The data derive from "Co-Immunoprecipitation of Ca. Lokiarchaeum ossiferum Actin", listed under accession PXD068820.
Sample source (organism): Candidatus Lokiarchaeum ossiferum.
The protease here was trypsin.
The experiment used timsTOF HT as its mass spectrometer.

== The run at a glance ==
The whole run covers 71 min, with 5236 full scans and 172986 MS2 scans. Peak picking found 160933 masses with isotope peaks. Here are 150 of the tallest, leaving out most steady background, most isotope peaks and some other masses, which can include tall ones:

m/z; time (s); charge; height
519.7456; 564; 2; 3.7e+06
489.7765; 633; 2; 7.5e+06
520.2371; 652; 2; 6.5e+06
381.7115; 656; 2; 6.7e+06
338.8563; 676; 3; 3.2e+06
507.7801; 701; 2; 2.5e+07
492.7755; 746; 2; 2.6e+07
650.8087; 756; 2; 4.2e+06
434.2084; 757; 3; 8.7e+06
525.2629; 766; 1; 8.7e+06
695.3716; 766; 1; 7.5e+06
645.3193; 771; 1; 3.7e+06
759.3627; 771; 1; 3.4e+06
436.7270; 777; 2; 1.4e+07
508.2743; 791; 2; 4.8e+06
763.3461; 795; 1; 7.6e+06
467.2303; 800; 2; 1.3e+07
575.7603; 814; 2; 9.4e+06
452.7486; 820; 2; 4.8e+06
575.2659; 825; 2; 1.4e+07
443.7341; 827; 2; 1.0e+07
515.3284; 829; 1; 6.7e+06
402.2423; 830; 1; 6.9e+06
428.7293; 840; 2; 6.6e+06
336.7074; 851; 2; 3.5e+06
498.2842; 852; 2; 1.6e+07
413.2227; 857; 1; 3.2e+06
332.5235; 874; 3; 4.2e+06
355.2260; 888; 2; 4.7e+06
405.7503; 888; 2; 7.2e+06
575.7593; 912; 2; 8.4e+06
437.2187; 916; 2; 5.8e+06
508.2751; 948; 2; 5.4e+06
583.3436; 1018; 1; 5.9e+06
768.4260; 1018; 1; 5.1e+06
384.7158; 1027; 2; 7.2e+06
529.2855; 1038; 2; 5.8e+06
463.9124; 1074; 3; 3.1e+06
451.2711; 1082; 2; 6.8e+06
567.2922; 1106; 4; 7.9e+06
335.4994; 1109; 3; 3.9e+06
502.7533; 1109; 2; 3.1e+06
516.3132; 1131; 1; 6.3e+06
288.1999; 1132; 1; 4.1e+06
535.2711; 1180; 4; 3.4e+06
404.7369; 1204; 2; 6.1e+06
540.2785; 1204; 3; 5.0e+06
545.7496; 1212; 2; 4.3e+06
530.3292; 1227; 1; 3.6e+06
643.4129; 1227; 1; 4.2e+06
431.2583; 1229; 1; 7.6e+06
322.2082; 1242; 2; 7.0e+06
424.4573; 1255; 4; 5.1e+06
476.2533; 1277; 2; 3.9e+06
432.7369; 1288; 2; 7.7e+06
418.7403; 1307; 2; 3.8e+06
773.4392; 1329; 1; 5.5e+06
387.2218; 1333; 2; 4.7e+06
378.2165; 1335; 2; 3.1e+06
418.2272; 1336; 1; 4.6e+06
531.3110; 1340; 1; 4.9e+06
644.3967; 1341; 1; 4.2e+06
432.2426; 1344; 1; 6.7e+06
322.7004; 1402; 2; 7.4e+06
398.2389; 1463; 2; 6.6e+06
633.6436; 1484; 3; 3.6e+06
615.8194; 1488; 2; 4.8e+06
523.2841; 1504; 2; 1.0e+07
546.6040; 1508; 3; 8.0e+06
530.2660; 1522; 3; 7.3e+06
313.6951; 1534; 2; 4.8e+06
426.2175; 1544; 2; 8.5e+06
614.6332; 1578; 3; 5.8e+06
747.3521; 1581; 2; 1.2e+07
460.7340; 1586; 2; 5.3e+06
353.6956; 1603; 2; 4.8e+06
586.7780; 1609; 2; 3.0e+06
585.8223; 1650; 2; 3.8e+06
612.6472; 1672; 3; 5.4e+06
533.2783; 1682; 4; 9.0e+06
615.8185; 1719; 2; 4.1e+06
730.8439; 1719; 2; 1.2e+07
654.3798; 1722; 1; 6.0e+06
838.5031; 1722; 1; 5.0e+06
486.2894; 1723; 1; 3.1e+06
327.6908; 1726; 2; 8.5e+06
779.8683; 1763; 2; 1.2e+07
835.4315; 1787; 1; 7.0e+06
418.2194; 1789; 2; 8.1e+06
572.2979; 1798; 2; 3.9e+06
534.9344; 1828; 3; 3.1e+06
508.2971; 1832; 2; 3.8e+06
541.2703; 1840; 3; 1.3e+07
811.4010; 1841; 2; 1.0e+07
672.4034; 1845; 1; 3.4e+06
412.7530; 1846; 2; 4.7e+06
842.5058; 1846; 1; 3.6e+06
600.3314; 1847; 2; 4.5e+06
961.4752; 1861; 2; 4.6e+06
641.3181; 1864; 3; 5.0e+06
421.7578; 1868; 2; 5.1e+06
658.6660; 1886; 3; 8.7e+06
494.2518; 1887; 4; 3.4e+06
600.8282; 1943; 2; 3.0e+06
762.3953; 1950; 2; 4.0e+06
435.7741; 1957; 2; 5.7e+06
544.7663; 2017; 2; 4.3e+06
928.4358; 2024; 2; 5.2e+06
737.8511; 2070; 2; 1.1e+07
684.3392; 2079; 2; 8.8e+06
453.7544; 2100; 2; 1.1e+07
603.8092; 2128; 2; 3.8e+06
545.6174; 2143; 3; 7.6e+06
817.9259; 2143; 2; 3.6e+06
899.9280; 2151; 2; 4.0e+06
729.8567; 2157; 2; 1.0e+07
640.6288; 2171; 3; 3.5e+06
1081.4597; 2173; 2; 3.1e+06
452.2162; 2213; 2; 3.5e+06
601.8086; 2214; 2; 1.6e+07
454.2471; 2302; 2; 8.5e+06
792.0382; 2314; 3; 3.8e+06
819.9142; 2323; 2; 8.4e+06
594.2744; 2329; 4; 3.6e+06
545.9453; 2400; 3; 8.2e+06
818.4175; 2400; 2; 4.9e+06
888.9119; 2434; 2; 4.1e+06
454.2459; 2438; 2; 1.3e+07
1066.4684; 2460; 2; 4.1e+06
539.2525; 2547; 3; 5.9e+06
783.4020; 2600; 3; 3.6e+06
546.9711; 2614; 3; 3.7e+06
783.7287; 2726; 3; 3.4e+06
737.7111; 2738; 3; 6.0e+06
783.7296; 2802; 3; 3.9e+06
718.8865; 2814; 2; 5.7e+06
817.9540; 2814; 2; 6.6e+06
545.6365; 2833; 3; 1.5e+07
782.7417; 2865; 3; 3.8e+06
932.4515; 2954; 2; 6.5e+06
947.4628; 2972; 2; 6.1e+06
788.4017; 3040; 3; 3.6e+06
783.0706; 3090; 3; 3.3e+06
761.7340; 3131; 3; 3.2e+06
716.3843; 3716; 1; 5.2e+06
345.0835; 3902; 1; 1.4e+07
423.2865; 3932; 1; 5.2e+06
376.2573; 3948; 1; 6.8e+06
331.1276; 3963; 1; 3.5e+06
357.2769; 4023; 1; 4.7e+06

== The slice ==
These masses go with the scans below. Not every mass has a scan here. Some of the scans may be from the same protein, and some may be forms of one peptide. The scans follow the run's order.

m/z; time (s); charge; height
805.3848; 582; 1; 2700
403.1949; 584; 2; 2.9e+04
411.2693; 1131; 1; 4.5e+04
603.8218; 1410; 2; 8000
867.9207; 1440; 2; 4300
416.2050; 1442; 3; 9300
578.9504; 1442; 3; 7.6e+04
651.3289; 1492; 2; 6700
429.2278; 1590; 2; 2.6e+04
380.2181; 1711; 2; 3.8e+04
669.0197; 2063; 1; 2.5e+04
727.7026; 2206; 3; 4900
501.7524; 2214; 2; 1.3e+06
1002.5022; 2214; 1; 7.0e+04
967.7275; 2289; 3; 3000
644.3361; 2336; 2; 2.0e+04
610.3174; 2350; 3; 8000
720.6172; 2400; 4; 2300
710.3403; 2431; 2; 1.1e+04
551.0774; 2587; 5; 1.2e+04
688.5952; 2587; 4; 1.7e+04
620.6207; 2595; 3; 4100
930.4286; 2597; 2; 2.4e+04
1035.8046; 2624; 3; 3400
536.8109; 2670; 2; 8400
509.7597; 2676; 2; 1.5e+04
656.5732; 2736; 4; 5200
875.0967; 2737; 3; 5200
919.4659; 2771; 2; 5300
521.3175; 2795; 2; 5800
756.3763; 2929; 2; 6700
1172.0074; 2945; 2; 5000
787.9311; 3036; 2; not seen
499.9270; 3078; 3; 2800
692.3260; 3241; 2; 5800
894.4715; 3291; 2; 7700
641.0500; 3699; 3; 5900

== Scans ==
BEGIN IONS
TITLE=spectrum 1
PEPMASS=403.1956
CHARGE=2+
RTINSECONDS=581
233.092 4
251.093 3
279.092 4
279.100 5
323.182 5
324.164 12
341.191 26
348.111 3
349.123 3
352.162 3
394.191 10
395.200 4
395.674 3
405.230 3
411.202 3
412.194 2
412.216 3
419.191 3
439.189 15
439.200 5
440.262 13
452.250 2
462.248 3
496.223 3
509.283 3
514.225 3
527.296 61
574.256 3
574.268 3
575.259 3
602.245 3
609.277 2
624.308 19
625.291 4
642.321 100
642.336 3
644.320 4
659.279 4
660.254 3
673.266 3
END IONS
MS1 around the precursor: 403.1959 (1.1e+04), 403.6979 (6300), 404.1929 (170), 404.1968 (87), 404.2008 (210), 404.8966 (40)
Interpretation: YDSVHGK [very strong, 99%]
From: glyceraldehyde-3-phosphate dehydrogenase (NAD(P)(+)) (phosphorylating) (NEF87_004364, A0ABY6HZS9)
Identified fragments:
279.10,b2
323.18,y3-18
324.16,y3-17
341.19,y3
394.19,precursor-18^2
440.26,y4
509.28,y5-18
527.30,y5
624.31,y6-18
625.29,y6-17
642.32,y6
659.28,b6

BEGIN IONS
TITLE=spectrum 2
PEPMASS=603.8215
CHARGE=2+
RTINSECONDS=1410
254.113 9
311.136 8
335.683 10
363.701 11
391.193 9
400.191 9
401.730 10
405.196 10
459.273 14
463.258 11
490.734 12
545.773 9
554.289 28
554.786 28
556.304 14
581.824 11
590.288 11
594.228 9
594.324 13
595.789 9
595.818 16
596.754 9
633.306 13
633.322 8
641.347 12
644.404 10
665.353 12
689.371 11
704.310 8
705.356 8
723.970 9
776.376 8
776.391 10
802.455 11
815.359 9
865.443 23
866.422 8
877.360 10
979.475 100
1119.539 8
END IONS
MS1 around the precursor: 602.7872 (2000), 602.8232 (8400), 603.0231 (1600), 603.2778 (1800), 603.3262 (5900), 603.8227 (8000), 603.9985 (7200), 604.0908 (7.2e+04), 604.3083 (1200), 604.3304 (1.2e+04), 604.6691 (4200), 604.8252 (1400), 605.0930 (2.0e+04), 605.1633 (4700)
Interpretation: VKNEAFIEEK [very strong, 99%]
From: RNA polymerase-associated protein RapA (NEF87_000478, A0ABY6HLL0)
Identified fragments:
401.73,b7^2
405.20,y3
545.77,y9-17^2
554.29,y9^2
554.79,y9^2 isotope
665.35,y5
689.37,b6
802.46,b7
865.44,y7
979.48,y8

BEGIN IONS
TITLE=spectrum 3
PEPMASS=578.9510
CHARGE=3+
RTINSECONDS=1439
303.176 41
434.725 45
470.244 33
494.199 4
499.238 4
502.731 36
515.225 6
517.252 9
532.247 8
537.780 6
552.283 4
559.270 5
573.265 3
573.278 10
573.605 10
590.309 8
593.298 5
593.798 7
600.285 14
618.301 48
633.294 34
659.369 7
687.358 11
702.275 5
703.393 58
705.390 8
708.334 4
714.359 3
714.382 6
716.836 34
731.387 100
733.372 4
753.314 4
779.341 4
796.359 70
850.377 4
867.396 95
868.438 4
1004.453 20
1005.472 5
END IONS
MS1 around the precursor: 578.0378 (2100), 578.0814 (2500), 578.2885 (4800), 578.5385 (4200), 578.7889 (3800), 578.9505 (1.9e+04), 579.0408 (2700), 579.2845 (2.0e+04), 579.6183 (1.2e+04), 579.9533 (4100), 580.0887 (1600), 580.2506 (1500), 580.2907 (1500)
Interpretation: RGAMTTIHAYTNDQR [very strong, 99%]
From: glyceraldehyde-3-phosphate dehydrogenase (NAD(P)(+)) (phosphorylating) (NEF87_004364, A0ABY6HZS9)
Identified fragments:
303.18,y2
434.73,b8^2
470.24,b9^2
499.24,b5-18
502.73,y8^2
515.23,y4-17
517.25,b5
532.25,y4
559.27,y9^2
573.28,precursor-17^3
590.31,a6
593.30,b11-18^2
600.29,b6-18
618.30,b6
633.29,y5
703.39,a7
714.36,b7-17
716.84,b13^2
731.39,b7
779.34,y6-17
796.36,y6
850.38,y7-17
867.40,y7
868.44,b8
1004.45,y8

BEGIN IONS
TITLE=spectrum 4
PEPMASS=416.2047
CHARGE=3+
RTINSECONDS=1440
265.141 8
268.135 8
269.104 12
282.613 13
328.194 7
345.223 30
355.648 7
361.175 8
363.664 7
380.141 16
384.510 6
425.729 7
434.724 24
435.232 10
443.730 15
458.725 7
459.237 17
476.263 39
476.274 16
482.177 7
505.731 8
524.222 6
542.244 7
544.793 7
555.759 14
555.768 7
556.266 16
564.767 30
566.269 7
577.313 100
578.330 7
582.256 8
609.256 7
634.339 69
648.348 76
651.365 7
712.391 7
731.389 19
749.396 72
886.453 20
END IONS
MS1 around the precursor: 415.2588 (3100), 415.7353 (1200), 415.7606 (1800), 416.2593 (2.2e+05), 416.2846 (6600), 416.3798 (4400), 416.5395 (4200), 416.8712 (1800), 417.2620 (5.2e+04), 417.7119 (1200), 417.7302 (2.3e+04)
Interpretation: TQMHTATMGIR [very strong, 99%]
From: Uncharacterized protein (NEF87_004042, A0ABY6HY19)
Identified fragments:
269.10,internal MH
328.19,y3-17
345.22,y3
434.72,y8-18^2
443.73,y8^2
459.24,y4-17
476.26,y4
564.77,y10-17^2
577.31,y5
648.35,y6
731.39,y7-18
749.40,y7
886.45,y8

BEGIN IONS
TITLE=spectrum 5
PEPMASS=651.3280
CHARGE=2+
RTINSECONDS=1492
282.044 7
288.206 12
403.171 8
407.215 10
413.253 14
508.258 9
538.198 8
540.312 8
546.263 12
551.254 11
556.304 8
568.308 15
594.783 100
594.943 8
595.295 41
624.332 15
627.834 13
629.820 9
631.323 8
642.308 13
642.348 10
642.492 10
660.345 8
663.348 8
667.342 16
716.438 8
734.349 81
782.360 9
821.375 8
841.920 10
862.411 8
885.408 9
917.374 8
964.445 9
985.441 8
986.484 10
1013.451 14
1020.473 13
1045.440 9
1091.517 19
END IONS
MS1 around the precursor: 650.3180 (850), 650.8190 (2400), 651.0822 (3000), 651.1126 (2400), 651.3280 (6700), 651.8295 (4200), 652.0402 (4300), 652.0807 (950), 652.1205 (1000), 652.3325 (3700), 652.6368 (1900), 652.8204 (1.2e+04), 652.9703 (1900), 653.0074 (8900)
Interpretation: IPAGTQPETTMR [very strong, 99%]
From: Chaperone protein DnaJ (NEF87_001380, A0ABY6HNV9)
Identified fragments:
407.22,y3
508.26,y4
540.31,a6
546.26,y10^2
568.31,b6
594.78,y11^2
734.35,y6
862.41,y7
1020.47,y9
1091.52,y10

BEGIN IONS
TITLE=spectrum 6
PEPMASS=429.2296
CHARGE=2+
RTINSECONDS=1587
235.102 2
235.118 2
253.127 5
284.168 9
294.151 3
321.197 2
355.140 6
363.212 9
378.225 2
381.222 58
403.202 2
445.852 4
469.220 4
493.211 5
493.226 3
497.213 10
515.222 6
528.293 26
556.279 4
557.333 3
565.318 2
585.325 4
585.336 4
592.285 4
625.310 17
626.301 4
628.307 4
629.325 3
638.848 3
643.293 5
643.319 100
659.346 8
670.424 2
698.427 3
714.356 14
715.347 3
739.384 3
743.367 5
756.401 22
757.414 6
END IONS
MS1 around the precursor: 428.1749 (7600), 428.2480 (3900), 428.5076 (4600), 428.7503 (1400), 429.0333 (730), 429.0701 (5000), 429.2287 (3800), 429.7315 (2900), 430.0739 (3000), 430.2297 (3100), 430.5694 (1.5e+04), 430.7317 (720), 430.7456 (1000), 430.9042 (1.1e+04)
Interpretation: TLDFPHK [very strong, 99%]
From: glyceraldehyde-3-phosphate dehydrogenase (NAD(P)(+)) (phosphorylating) (NEF87_004364, A0ABY6HZS9)
Identified fragments:
235.12,internal PH
284.17,y2
363.21,y3-18
381.22,y3
497.21,internal DFPH
528.29,y4
556.28,b5-18
625.31,y5-18
643.32,y5
739.38,y6-17
756.40,y6

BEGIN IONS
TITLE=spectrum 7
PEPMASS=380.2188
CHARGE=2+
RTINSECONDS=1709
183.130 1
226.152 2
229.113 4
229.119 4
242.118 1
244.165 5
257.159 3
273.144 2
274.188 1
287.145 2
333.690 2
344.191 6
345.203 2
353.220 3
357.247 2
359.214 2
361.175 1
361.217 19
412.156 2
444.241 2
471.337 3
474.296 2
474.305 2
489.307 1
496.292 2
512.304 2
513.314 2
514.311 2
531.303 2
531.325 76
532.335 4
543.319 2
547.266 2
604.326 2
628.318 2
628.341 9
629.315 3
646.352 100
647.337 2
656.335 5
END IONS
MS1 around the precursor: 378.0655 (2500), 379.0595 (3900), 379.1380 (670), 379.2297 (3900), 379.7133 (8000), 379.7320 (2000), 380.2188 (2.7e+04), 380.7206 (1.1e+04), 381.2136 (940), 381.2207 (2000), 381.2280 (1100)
Interpretation: LDGISVR [very strong, 99%]
From: glyceraldehyde-3-phosphate dehydrogenase (NAD(P)(+)) (phosphorylating) (NEF87_004364, A0ABY6HZS9)
Identified fragments:
229.12,b2
257.16,y2-17
274.19,y2
344.19,y3-17
361.22,y3
474.31,y4
513.31,y5-18
531.33,y5
628.34,y6-18
646.35,y6

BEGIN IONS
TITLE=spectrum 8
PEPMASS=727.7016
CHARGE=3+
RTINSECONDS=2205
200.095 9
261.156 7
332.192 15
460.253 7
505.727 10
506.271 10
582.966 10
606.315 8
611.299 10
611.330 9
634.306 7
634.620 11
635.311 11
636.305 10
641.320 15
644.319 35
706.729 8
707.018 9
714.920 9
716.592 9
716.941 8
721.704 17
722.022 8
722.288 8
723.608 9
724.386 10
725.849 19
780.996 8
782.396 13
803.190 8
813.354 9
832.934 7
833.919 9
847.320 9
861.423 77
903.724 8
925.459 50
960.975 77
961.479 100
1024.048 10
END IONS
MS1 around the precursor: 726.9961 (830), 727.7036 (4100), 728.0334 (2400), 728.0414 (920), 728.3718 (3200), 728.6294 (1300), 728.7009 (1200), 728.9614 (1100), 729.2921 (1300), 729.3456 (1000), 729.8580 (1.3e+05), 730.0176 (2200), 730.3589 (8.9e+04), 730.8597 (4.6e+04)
Interpretation: FLAQGTIYPDRVESQAGSGGK [strong, 90%]
From: GMP synthase [glutamine-hydrolyzing] (guaA, A0ABY6HYM2)
Identified fragments:
261.16,b2
332.19,b3
460.25,b4
635.31,y13-18^2
644.32,y13^2
721.70,precursor-18^3
722.02,precursor-17^3
725.85,y14^2
782.40,y15^2
861.42,y17^2
925.46,y18^2
960.98,b18^2
961.48,b18^2 isotope

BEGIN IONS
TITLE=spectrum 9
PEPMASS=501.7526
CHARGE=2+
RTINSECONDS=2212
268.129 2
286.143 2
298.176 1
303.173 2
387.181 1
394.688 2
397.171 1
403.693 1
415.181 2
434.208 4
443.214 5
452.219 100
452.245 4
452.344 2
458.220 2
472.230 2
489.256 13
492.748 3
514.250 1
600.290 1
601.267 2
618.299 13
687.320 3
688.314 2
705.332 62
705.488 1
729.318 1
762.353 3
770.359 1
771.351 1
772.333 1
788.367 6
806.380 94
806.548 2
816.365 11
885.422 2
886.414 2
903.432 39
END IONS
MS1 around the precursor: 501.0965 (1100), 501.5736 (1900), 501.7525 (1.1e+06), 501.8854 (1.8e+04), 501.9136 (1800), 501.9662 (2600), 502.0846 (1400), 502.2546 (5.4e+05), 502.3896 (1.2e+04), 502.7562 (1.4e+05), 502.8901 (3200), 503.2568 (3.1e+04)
Interpretation: VPTSEWQR [very strong, 99%]
Identified fragments:
298.18,b3
394.69,y6-18^2
403.69,y6^2
415.18,internal PTSE
443.21,y7-18^2
452.22,y7^2
472.23,y3-17
489.26,y3
492.75,precursor-18^2
514.25,b5
600.29,y4-18
601.27,y4-17
618.30,y4
687.32,y5-18
705.33,y5
729.32,internal PTSEWQ
788.37,y6-18
806.38,y6
885.42,y7-18
903.43,y7

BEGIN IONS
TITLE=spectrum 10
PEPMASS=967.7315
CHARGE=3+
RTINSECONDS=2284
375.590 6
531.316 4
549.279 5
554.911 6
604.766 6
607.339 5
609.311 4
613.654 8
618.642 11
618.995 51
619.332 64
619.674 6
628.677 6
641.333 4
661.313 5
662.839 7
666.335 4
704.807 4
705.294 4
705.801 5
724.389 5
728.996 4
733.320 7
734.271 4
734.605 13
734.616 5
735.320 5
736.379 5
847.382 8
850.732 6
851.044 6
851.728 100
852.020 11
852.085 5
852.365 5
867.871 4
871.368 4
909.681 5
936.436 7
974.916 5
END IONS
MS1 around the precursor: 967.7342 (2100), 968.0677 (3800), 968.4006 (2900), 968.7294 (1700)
Interpretation: unidentified

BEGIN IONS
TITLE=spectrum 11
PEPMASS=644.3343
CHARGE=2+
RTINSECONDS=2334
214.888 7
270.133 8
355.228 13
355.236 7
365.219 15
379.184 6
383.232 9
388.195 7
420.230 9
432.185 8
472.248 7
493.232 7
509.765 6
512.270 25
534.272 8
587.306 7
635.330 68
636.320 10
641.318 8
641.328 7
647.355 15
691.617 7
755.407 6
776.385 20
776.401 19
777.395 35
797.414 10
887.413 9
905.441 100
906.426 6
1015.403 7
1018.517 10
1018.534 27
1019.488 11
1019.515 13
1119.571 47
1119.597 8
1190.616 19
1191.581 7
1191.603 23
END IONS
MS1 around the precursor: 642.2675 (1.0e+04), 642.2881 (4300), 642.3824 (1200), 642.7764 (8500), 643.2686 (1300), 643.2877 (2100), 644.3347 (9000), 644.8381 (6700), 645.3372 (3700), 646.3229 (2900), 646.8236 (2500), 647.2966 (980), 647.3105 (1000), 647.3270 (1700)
Interpretation: PATIEEINAAMK [very strong, 99%]
From: glyceraldehyde-3-phosphate dehydrogenase (NAD(P)(+)) (phosphorylating) (NEF87_004364, A0ABY6HZS9)
Identified fragments:
355.24,a4
365.22,b4-18
383.23,b4
420.23,y4
509.77,y9^2
512.27,b5
534.27,y5
587.31,y11-17^2
635.33,precursor-18^2
641.32,b6
647.36,y6
776.40,y7
905.44,y8
1018.52,y9
1119.57,y10
1190.62,y11

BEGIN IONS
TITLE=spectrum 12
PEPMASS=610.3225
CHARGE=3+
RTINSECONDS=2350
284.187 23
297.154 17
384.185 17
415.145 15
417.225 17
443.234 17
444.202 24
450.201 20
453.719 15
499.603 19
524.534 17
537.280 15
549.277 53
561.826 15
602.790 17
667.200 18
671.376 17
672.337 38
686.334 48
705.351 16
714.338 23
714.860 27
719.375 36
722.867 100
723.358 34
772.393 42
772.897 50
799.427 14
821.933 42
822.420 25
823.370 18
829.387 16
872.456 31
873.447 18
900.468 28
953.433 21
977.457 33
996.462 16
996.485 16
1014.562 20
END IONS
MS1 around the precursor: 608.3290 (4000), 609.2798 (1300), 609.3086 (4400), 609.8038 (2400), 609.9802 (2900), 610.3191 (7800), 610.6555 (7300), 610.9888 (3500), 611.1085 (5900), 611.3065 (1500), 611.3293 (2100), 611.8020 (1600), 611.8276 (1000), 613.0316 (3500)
Interpretation: SVVVTNSELTLHYNPR [very strong, 99%]
From: Uncharacterized protein (NEF87_004042, A0ABY6HY19)
Identified fragments:
549.28,y4
672.34,y11^2
686.33,y5
714.34,y12-17^2
722.87,y12^2
772.39,y13^2
772.90,y13^2 isotope
799.43,y6
821.93,y14^2
900.47,y7

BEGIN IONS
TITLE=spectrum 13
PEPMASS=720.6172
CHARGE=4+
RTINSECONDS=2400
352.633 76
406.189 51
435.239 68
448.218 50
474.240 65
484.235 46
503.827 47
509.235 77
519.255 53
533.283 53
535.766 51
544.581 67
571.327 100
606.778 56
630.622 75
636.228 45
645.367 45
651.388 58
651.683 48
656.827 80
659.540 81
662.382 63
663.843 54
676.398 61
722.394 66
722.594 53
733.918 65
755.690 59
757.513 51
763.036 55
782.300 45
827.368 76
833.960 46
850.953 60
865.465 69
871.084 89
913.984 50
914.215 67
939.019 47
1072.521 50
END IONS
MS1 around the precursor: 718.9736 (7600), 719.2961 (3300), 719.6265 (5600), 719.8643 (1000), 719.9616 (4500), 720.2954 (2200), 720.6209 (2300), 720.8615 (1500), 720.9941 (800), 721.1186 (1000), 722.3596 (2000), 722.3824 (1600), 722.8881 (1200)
Interpretation: KGEHDAVSAASC(cam)TTNC(cam)LAPVVSVLHKK [weak, 60%] / anything else [weak, 40%]
From: glyceraldehyde-3-phosphate dehydrogenase (NAD(P)(+)) (phosphorylating) (NEF87_004364, A0ABY6HZS9), if the peptide is right
Identified fragments:
448.22,b9^2
503.83,y9^2
833.96,y15^2
913.98,y16^2

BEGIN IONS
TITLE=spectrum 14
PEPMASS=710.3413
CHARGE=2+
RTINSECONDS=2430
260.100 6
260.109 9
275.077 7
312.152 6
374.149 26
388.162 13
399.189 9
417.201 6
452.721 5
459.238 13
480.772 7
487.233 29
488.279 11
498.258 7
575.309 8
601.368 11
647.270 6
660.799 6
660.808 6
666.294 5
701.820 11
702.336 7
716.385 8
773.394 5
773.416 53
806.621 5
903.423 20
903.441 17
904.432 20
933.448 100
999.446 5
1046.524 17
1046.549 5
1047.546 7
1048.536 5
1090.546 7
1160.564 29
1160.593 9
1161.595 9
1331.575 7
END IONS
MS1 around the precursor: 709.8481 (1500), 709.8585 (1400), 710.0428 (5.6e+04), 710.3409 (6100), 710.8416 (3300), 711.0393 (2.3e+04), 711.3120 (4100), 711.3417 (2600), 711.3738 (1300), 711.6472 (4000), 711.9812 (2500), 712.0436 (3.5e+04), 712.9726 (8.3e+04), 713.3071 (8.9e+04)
Interpretation: VC(cam)NIC(cam)GDIAEIR [very strong, 99%]
From: PhoU domain-containing protein (NEF87_002339, A0ABY6HU34)
Identified fragments:
260.11,b2
374.15,b3
388.16,internal C(cam)NI
459.24,a4
487.23,b4
488.28,y4
601.37,y5
647.27,b5
660.81,y11^2
701.82,precursor-17^2
716.39,y6
773.42,y7
933.45,y8
1046.52,y9
1160.56,y10

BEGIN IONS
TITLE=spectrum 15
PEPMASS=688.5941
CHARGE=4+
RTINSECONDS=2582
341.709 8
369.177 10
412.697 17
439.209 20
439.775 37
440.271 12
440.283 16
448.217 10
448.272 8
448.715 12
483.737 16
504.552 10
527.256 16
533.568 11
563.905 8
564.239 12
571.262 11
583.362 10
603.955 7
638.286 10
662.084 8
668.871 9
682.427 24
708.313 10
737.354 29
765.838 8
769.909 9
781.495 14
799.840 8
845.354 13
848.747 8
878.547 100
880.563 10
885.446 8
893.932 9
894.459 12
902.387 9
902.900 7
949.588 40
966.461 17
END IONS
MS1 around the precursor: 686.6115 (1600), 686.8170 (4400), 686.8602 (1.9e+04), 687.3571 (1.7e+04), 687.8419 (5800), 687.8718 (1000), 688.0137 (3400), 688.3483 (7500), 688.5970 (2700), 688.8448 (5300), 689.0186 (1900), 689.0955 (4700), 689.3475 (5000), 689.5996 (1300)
Interpretation: KGEHDAVSAASC(cam)TTNC(cam)LAPVVSVLHK [very strong, 99%]
From: glyceraldehyde-3-phosphate dehydrogenase (NAD(P)(+)) (phosphorylating) (NEF87_004364, A0ABY6HZS9)
Identified fragments:
369.18,b7^2
412.70,b8^2
439.21,b9-18^2
439.78,y8^2
448.22,b9^2
483.74,b10^2
527.26,b11^2
563.91,b16^3
564.24,b16^3 isotope
583.36,y5
638.29,b6
668.87,y12^2
682.43,y6
708.31,b14^2
737.35,b7
769.91,y14^2
781.50,y7
845.35,b16^2
878.55,y8
949.59,y9
966.46,b10

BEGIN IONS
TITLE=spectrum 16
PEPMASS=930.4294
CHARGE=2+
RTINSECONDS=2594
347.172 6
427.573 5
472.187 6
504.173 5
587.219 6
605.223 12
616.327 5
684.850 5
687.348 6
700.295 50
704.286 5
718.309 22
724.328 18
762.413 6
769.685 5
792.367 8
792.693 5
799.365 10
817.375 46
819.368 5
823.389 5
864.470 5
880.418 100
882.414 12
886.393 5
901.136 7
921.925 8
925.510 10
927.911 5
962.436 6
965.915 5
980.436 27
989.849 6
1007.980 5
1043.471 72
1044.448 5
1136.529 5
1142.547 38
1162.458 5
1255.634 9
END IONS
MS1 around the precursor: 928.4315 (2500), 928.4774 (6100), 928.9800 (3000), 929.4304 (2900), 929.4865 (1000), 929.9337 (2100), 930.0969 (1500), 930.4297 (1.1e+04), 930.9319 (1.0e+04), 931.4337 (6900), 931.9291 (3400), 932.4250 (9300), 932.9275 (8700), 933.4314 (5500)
Interpretation: DIDC(cam)TIVYGVNNDAYK [strong, 90%]
From: glyceraldehyde-3-phosphate dehydrogenase (NAD(P)(+)) (phosphorylating) (NEF87_004364, A0ABY6HZS9)
Identified fragments:
504.17,b4
587.22,b5-18
605.22,b5
700.30,b6-18
718.31,b6
724.33,y6
799.37,b7-18
817.38,b7
823.39,y7
880.42,y8
921.93,precursor-17^2
962.44,b8-18
980.44,b8
1043.47,y9
1136.53,b10
1142.55,y10
1255.63,y11

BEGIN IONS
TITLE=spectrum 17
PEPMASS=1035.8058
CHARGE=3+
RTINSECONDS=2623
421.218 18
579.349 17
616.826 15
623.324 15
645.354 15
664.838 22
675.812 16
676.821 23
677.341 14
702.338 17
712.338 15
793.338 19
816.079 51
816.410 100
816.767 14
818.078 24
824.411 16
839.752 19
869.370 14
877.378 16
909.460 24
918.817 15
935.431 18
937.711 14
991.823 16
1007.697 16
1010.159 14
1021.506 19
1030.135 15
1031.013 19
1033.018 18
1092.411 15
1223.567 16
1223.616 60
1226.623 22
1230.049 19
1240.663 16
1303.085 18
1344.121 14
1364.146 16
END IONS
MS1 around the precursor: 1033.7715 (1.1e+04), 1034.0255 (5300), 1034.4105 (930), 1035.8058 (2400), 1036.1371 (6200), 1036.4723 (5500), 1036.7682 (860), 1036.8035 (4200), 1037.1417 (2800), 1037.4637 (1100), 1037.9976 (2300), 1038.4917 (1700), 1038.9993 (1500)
Interpretation: unknown

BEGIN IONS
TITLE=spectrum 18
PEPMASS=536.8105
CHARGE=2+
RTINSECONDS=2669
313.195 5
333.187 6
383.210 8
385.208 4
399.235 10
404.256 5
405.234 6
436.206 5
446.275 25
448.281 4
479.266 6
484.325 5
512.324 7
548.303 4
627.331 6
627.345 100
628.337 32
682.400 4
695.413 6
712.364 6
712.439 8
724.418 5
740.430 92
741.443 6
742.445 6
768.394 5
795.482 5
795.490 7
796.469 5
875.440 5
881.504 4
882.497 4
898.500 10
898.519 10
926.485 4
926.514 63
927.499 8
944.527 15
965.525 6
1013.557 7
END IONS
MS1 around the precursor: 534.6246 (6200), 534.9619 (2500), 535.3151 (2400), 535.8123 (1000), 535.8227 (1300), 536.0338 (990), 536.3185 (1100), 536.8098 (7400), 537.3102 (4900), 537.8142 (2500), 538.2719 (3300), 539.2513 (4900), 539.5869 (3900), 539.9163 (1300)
Interpretation: RIEIDLWK [very strong, 98%]
From: Uncharacterized protein (NEF87_004042, A0ABY6HY19)
Identified fragments:
333.19,y2
399.24,b3
446.28,y3
484.33,a4
512.32,b4
627.35,b5
712.44,a6
740.43,b6
898.50,y7-18
898.52,a7
926.51,b7

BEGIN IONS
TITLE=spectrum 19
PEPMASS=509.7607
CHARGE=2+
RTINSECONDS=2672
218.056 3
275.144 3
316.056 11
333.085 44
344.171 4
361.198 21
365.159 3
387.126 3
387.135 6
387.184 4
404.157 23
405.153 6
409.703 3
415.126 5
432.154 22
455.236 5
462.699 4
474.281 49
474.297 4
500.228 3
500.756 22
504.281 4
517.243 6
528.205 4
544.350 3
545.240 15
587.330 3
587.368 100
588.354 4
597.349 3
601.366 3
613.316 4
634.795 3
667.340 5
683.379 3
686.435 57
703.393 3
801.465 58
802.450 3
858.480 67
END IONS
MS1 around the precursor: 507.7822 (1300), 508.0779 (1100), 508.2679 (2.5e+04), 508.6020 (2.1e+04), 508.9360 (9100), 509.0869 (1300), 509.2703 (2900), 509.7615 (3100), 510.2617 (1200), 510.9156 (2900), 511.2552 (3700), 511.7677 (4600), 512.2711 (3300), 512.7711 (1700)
Interpretation: C(cam)GDVLLWR [very strong, 99%]
From: Small zinc finger protein HVO-2753-like zinc-binding pocket domain-containing protein (NEF87_002356, A0ABY6HRM1)
Identified fragments:
218.06,b2
333.09,b3
344.17,y2-17
361.20,y2
404.16,a4
432.15,b4
474.28,y3
500.76,precursor-18^2
517.24,a5
545.24,b5
587.37,y4
686.44,y5
801.47,y6
858.48,y7

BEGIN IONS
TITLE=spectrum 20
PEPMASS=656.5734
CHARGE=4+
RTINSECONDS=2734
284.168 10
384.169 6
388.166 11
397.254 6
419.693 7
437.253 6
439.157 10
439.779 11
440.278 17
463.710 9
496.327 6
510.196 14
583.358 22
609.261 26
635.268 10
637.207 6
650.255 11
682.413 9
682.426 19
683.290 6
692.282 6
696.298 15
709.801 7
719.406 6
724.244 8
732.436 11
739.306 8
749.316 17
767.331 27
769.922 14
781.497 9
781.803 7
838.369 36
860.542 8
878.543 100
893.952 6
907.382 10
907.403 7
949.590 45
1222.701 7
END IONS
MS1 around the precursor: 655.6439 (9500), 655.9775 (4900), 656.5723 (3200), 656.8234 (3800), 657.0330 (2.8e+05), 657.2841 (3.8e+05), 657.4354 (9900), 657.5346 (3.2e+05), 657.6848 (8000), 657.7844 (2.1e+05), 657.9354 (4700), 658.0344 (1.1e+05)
Compared with scan 15, this peptide measures about 128.08 Da lighter. Recurring here: scan 15's y5, y6, y7, y8, y8^2, y9 and y14^2. Shifted by that mass, divided by the ion's charge: that scan's b6 to 510.20 (b5 here), b7 to 609.26 (b6 here), b9^2 to 384.17 (b8^2 here), b10 to 838.37 (b9 here), b10^2 to 419.69 (b9^2 here).
Interpretation: GEHDAVSAASC(cam)TTNC(cam)LAPVVSVLHK [very strong, 99%]
From: glyceraldehyde-3-phosphate dehydrogenase (NAD(P)(+)) (phosphorylating) (NEF87_004364, A0ABY6HZS9)
Identified fragments:
284.17,y2
384.17,b8^2
388.17,internal NC(cam)L
397.25,y3
419.69,b9^2
437.25,internal SVLH
439.16,b4
439.78,y8^2
496.33,y4
510.20,b5
583.36,y5
609.26,b6
635.27,b13-18^2
682.43,y6
692.28,b14-18^2
696.30,b7
719.41,y13^2
749.32,b8-18
767.33,b8
769.92,y14^2
781.50,y7
838.37,b9
860.54,y8-18
878.54,y8
907.38,b10-18
949.59,y9
1222.70,y11

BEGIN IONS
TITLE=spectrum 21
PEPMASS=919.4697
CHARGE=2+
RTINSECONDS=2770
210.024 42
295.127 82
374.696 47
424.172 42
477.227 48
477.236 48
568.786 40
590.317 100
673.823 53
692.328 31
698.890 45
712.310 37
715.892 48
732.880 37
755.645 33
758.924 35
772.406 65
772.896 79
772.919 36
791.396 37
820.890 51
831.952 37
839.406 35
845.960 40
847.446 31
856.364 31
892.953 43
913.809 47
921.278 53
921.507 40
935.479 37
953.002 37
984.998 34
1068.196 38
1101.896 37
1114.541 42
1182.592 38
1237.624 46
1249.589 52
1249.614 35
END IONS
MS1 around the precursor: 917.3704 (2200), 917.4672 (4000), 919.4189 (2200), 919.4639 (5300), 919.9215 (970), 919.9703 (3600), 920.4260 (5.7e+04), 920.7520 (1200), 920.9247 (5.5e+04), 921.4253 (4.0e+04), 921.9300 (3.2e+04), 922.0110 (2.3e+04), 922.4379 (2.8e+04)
Interpretation: VVYDISNKPPSTIEFE [strong, 90%]
From: GMP synthase [glutamine-hydrolyzing] (guaA, A0ABY6HYM2)
Identified fragments:
295.13,y2
424.17,y3
477.24,b4
590.32,b5
772.41,b14^2
791.40,b7

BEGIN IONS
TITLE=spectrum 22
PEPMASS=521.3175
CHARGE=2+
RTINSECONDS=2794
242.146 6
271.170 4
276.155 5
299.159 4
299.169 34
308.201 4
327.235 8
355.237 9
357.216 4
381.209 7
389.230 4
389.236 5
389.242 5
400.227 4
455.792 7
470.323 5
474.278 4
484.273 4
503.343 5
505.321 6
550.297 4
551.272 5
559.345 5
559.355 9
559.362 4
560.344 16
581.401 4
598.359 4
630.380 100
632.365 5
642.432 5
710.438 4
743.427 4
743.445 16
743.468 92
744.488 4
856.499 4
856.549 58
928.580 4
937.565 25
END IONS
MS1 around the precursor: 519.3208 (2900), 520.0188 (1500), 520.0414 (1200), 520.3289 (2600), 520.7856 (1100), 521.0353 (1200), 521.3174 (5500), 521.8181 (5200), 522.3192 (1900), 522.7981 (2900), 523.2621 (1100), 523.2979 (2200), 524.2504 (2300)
Interpretation: NALIAGLIEK [very strong, 99%]
From: RNA polymerase-associated protein RapA (NEF87_000478, A0ABY6HLL0)
Identified fragments:
271.17,y5-18^2
276.16,y2
299.17,b3
389.24,y3
559.35,y5
630.38,y6
743.47,y7
856.55,y8

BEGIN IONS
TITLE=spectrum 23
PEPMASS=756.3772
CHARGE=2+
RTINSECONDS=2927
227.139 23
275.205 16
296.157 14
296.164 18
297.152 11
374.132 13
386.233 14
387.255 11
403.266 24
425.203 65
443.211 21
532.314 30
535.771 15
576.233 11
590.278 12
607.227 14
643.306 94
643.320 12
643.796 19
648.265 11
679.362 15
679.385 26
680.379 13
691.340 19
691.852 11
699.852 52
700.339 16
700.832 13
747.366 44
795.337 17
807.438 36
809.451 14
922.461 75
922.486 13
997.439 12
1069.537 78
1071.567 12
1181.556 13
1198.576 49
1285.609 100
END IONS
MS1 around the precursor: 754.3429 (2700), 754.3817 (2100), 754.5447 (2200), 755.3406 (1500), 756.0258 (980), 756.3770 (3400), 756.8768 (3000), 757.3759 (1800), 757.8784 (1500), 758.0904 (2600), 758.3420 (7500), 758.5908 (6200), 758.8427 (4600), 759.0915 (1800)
Interpretation: (ac)-ALSEFDQFEQKK [very strong, 99%]
From: PhoU domain-containing protein (NEF87_002339, A0ABY6HU34)
Identified fragments:
227.14,b2
275.21,y2
296.16,b3-18
386.23,y3-17
403.27,y3
425.20,b4-18
443.21,b4
532.31,y4
590.28,b5
643.31,y10^2
679.39,y5
691.34,y11-17^2
699.85,y11^2
747.37,precursor-18^2
807.44,y6
922.46,y7
1069.54,y8
1181.56,y9-17
1198.58,y9
1285.61,y10

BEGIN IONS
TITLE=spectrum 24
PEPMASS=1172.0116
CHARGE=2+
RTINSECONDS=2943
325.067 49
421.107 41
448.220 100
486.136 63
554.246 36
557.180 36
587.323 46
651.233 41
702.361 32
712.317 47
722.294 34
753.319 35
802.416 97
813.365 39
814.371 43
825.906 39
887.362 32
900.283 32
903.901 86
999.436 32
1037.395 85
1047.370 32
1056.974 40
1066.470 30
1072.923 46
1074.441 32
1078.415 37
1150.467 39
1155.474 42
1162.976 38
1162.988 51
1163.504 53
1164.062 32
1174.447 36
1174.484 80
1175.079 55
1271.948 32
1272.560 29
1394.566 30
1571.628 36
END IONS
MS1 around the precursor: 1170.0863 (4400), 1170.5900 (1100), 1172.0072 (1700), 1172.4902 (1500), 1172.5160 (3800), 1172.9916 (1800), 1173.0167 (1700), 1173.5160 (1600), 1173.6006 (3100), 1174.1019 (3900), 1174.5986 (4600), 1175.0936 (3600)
Interpretation: VVLSGMNTMEMIDENC(cam)ASADR [strong, 90%]
From: Aldo/keto reductase (NEF87_003129, A0ABY6HWL0)
Identified fragments:
448.22,y4
587.32,b6
802.42,b8
1037.40,y9
1072.92,y19^2
1150.47,y10
1162.99,precursor-18^2
1163.50,precursor-17^2

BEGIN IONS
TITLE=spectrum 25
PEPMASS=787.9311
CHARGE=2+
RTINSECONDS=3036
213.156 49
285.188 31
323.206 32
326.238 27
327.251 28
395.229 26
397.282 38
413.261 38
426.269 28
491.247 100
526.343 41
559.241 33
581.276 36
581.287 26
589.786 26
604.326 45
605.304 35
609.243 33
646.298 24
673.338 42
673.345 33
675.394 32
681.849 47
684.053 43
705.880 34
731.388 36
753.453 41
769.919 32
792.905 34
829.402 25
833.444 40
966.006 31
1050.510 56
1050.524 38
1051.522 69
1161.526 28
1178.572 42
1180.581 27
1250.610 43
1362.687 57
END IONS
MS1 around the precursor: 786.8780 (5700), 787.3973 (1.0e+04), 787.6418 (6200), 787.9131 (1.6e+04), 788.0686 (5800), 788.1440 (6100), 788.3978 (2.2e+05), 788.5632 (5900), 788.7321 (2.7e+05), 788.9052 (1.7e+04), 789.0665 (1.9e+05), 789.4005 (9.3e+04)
Interpretation: IVLAQSMDLLSQEK [very strong, 99%]
From: RNA polymerase-associated protein RapA (NEF87_000478, A0ABY6HLL0)
Identified fragments:
213.16,b2
326.24,b3
397.28,b4
491.25,y4
581.28,y10-17^2
589.79,y10^2
604.33,y5
673.34,y12-17^2
681.85,y12^2
731.39,y13^2
1050.51,y9
1051.52,y9 isotope
1161.53,y10-17
1178.57,y10
1362.69,y12

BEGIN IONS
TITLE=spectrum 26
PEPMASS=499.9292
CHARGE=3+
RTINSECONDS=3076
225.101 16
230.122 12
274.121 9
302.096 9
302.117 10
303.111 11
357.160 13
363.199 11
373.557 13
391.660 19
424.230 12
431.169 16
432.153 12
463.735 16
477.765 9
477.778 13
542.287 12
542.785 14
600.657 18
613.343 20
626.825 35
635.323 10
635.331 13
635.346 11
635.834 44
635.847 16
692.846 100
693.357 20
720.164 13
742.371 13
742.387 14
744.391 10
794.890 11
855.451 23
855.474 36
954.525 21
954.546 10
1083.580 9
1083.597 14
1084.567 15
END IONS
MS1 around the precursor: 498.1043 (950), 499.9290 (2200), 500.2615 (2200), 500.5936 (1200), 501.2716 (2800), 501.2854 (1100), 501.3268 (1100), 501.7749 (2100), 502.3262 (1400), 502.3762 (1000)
Interpretation: IDWEVLEHISTR [very strong, 99%]
From: GMP synthase [glutamine-hydrolyzing] (guaA, A0ABY6HYM2)
Identified fragments:
363.20,y3
477.78,y8^2
542.29,y9^2
542.79,y9^2 isotope
613.34,y5
626.83,y10-17^2
635.33,y10^2
692.85,y11^2
742.39,y6
855.47,y7
954.55,y8
1083.58,y9

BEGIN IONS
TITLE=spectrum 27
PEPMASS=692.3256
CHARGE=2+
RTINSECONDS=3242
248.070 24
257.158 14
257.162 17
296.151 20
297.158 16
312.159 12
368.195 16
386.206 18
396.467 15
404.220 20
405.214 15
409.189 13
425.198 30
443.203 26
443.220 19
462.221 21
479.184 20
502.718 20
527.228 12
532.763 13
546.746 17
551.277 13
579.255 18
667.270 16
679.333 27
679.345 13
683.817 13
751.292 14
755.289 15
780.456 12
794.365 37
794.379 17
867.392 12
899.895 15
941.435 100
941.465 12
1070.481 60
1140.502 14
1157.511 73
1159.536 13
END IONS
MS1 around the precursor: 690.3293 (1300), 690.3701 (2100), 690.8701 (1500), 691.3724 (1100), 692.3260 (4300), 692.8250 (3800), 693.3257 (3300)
Compared with scan 23, the neutral mass is about 128.10 Da lighter. The peaks in common include that scan's b4. Shifted by that mass: that scan's y4 to 404.22 (y3 here), y5 to 551.28 (y4 here), y6 to 679.35 (y5 here), y7 to 794.37 (y6 here), y8 to 941.44 (y7 here).
Interpretation: (ac)-ALSEFDQFEQK [very strong, 99%]
From: PhoU domain-containing protein (NEF87_002339, A0ABY6HU34)
Identified fragments:
257.16,y2-18
386.21,y3-18
404.22,y3
425.20,b4-18
443.22,b4
462.22,y7-18^2
527.23,y8-17^2
551.28,y4
579.26,y9^2
679.35,y5
683.82,precursor-17^2
794.37,y6
941.44,y7
1070.48,y8
1140.50,y9-17
1157.51,y9

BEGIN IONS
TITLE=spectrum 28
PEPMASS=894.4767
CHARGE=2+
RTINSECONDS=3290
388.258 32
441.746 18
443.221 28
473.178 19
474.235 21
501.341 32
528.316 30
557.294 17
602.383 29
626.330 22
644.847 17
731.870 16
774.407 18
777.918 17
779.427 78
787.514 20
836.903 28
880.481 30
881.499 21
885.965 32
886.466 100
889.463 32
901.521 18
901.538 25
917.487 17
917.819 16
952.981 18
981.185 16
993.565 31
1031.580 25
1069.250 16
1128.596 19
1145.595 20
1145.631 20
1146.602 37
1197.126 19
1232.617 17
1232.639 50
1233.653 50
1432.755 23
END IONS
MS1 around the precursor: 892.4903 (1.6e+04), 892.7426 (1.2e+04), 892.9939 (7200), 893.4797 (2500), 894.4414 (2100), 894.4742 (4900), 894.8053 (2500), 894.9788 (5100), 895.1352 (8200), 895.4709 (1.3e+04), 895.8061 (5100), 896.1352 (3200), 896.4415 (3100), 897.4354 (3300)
Interpretation: AGINSLSDEDLATIAGLK [strong, 90%]
From: Aldo/keto reductase (NEF87_003129, A0ABY6HWL0)
Identified fragments:
388.26,y4
443.22,b5
501.34,y5
602.38,y6
885.97,precursor-17^2
901.54,y9
1128.60,y11-17
1145.60,y11
1232.64,y12
1432.76,y14

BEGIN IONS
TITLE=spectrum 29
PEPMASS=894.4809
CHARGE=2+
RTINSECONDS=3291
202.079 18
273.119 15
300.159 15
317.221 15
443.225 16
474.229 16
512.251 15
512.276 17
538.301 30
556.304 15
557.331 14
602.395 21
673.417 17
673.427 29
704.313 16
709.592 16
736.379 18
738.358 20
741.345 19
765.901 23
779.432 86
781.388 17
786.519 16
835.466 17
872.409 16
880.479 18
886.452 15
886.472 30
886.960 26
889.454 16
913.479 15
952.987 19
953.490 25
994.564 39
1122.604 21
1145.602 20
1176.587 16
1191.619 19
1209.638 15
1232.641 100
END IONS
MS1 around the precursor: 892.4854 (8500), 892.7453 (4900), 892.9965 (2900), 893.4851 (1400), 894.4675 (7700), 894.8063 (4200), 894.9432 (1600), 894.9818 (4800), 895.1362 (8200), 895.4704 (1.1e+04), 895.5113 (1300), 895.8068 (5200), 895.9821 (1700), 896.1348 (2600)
The same precursor as scan 28 and at about the same time. Shared peaks include that scan's b5, y6, y11 and y12.
Interpretation: AGINSLSDEDLATIAGLK [strong, 90%]
From: Aldo/keto reductase (NEF87_003129, A0ABY6HWL0)
Identified fragments:
317.22,y3
443.23,b5
538.30,b6-18
556.30,b6
602.40,y6
673.43,y7
741.35,b8-17
786.52,y8
1145.60,y11
1232.64,y12

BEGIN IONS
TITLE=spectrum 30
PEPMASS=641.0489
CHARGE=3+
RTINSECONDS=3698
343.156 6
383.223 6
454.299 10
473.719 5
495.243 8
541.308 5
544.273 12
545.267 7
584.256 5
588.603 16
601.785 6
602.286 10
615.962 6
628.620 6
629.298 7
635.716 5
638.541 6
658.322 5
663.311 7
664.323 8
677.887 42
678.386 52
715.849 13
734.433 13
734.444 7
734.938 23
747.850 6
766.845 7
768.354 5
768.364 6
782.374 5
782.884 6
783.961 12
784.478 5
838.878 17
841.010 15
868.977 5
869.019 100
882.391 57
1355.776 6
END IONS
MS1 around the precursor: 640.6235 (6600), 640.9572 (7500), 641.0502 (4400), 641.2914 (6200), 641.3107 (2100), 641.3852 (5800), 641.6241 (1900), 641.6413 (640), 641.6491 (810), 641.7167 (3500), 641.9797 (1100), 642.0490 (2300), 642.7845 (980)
Interpretation: AIGLVIPELAGKLDGISVR [weak, 60%] / anything else [weak, 40%]
From: glyceraldehyde-3-phosphate dehydrogenase (NAD(P)(+)) (phosphorylating) (NEF87_004364, A0ABY6HZS9), if the peptide is right
Identified fragments:
454.30,b5
677.89,y13^2
678.39,y13^2 isotope
734.43,y14^2
734.94,y14^2 isotope
783.96,y15^2
869.02,y17^2

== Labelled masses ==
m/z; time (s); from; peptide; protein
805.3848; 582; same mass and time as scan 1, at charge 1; YDSVHGK; glyceraldehyde-3-phosphate dehydrogenase (NAD(P)(+)) (phosphorylating) (A0ABY6HZS9)
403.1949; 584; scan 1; YDSVHGK; glyceraldehyde-3-phosphate dehydrogenase (NAD(P)(+)) (phosphorylating) (A0ABY6HZS9)
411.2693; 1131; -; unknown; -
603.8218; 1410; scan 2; VKNEAFIEEK; RNA polymerase-associated protein RapA (A0ABY6HLL0)
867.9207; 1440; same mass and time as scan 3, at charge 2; RGAMTTIHAYTNDQR; glyceraldehyde-3-phosphate dehydrogenase (NAD(P)(+)) (phosphorylating) (A0ABY6HZS9)
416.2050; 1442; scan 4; TQMHTATMGIR; Uncharacterized protein (A0ABY6HY19)
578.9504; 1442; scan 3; RGAMTTIHAYTNDQR; glyceraldehyde-3-phosphate dehydrogenase (NAD(P)(+)) (phosphorylating) (A0ABY6HZS9)
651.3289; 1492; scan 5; IPAGTQPETTMR; Chaperone protein DnaJ (A0ABY6HNV9)
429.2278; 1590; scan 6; TLDFPHK; glyceraldehyde-3-phosphate dehydrogenase (NAD(P)(+)) (phosphorylating) (A0ABY6HZS9)
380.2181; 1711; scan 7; LDGISVR; glyceraldehyde-3-phosphate dehydrogenase (NAD(P)(+)) (phosphorylating) (A0ABY6HZS9)
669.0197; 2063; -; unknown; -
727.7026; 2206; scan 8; FLAQGTIYPDRVESQAGSGGK; guaA
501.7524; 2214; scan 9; VPTSEWQR; -
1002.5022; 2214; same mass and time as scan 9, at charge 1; VPTSEWQR; -
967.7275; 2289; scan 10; unknown; -
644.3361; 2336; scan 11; PATIEEINAAMK; glyceraldehyde-3-phosphate dehydrogenase (NAD(P)(+)) (phosphorylating) (A0ABY6HZS9)
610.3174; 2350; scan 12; SVVVTNSELTLHYNPR; Uncharacterized protein (A0ABY6HY19)
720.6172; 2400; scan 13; KGEHDAVSAASC(cam)TTNC(cam)LAPVVSVLHKK (uncertain); glyceraldehyde-3-phosphate dehydrogenase (NAD(P)(+)) (phosphorylating) (A0ABY6HZS9), if the peptide is right
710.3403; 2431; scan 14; VC(cam)NIC(cam)GDIAEIR; PhoU domain-containing protein (A0ABY6HU34)
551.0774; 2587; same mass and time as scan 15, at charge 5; KGEHDAVSAASC(cam)TTNC(cam)LAPVVSVLHK; glyceraldehyde-3-phosphate dehydrogenase (NAD(P)(+)) (phosphorylating) (A0ABY6HZS9)
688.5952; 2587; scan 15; KGEHDAVSAASC(cam)TTNC(cam)LAPVVSVLHK; glyceraldehyde-3-phosphate dehydrogenase (NAD(P)(+)) (phosphorylating) (A0ABY6HZS9)
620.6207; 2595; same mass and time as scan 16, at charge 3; DIDC(cam)TIVYGVNNDAYK; glyceraldehyde-3-phosphate dehydrogenase (NAD(P)(+)) (phosphorylating) (A0ABY6HZS9)
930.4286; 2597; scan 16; DIDC(cam)TIVYGVNNDAYK; glyceraldehyde-3-phosphate dehydrogenase (NAD(P)(+)) (phosphorylating) (A0ABY6HZS9)
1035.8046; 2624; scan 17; unknown; -
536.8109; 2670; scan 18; RIEIDLWK; Uncharacterized protein (A0ABY6HY19)
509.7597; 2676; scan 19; C(cam)GDVLLWR; Small zinc finger protein HVO-2753-like zinc-binding pocket domain-containing protein (A0ABY6HRM1)
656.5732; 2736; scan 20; GEHDAVSAASC(cam)TTNC(cam)LAPVVSVLHK; glyceraldehyde-3-phosphate dehydrogenase (NAD(P)(+)) (phosphorylating) (A0ABY6HZS9)
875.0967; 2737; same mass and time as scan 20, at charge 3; GEHDAVSAASC(cam)TTNC(cam)LAPVVSVLHK; glyceraldehyde-3-phosphate dehydrogenase (NAD(P)(+)) (phosphorylating) (A0ABY6HZS9)
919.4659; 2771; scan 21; VVYDISNKPPSTIEFE; guaA
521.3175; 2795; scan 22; NALIAGLIEK; RNA polymerase-associated protein RapA (A0ABY6HLL0)
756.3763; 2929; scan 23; (ac)-ALSEFDQFEQKK; PhoU domain-containing protein (A0ABY6HU34)
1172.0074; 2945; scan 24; VVLSGMNTMEMIDENC(cam)ASADR; Aldo/keto reductase (A0ABY6HWL0)
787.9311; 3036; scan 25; IVLAQSMDLLSQEK; RNA polymerase-associated protein RapA (A0ABY6HLL0)
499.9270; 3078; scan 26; IDWEVLEHISTR; guaA
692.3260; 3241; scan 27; (ac)-ALSEFDQFEQK; PhoU domain-containing protein (A0ABY6HU34)
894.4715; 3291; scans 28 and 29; AGINSLSDEDLATIAGLK; Aldo/keto reductase (A0ABY6HWL0)
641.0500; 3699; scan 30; AIGLVIPELAGKLDGISVR (uncertain); glyceraldehyde-3-phosphate dehydrogenase (NAD(P)(+)) (phosphorylating) (A0ABY6HZS9), if the peptide is right

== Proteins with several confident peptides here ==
- Scans 1, 3, 6, 7, 11, 15, 16 and 20: 8 peptides of glyceraldehyde-3-phosphate dehydrogenase (NAD(P)(+)) (phosphorylating) (NEF87_004364, A0ABY6HZS9). These scans cover residues 47-53, 127-168, 174-195, 229-235 and 253-264 of its 332 residues. Scans 13 and 30 may belong here too.
- Scans 2, 22 and 25: 3 peptides of RNA polymerase-associated protein RapA (NEF87_000478, A0ABY6HLL0). These scans cover residues 445-458 and 792-811 of its 959 residues.
- Scans 4, 12 and 18: 3 peptides of Uncharacterized protein (NEF87_004042, A0ABY6HY19). These scans cover residues 67-85 and 389-404 of its 408 residues.
- Scans 8, 21 and 26: 3 peptides of GMP synthase [glutamine-hydrolyzing] (guaA, A0ABY6HYM2). These scans cover residues 326-346, 483-494 and 505-520 of its 520 residues.
- Scans 14, 23 and 27: 3 peptides of PhoU domain-containing protein (NEF87_002339, A0ABY6HU34). These scans cover residues 2-13 and 322-333 of its 356 residues.
- Scans 24, 28 and 29: 2 peptides of Aldo/keto reductase (NEF87_003129, A0ABY6HWL0). These scans cover residues 247-285 of its 393 residues.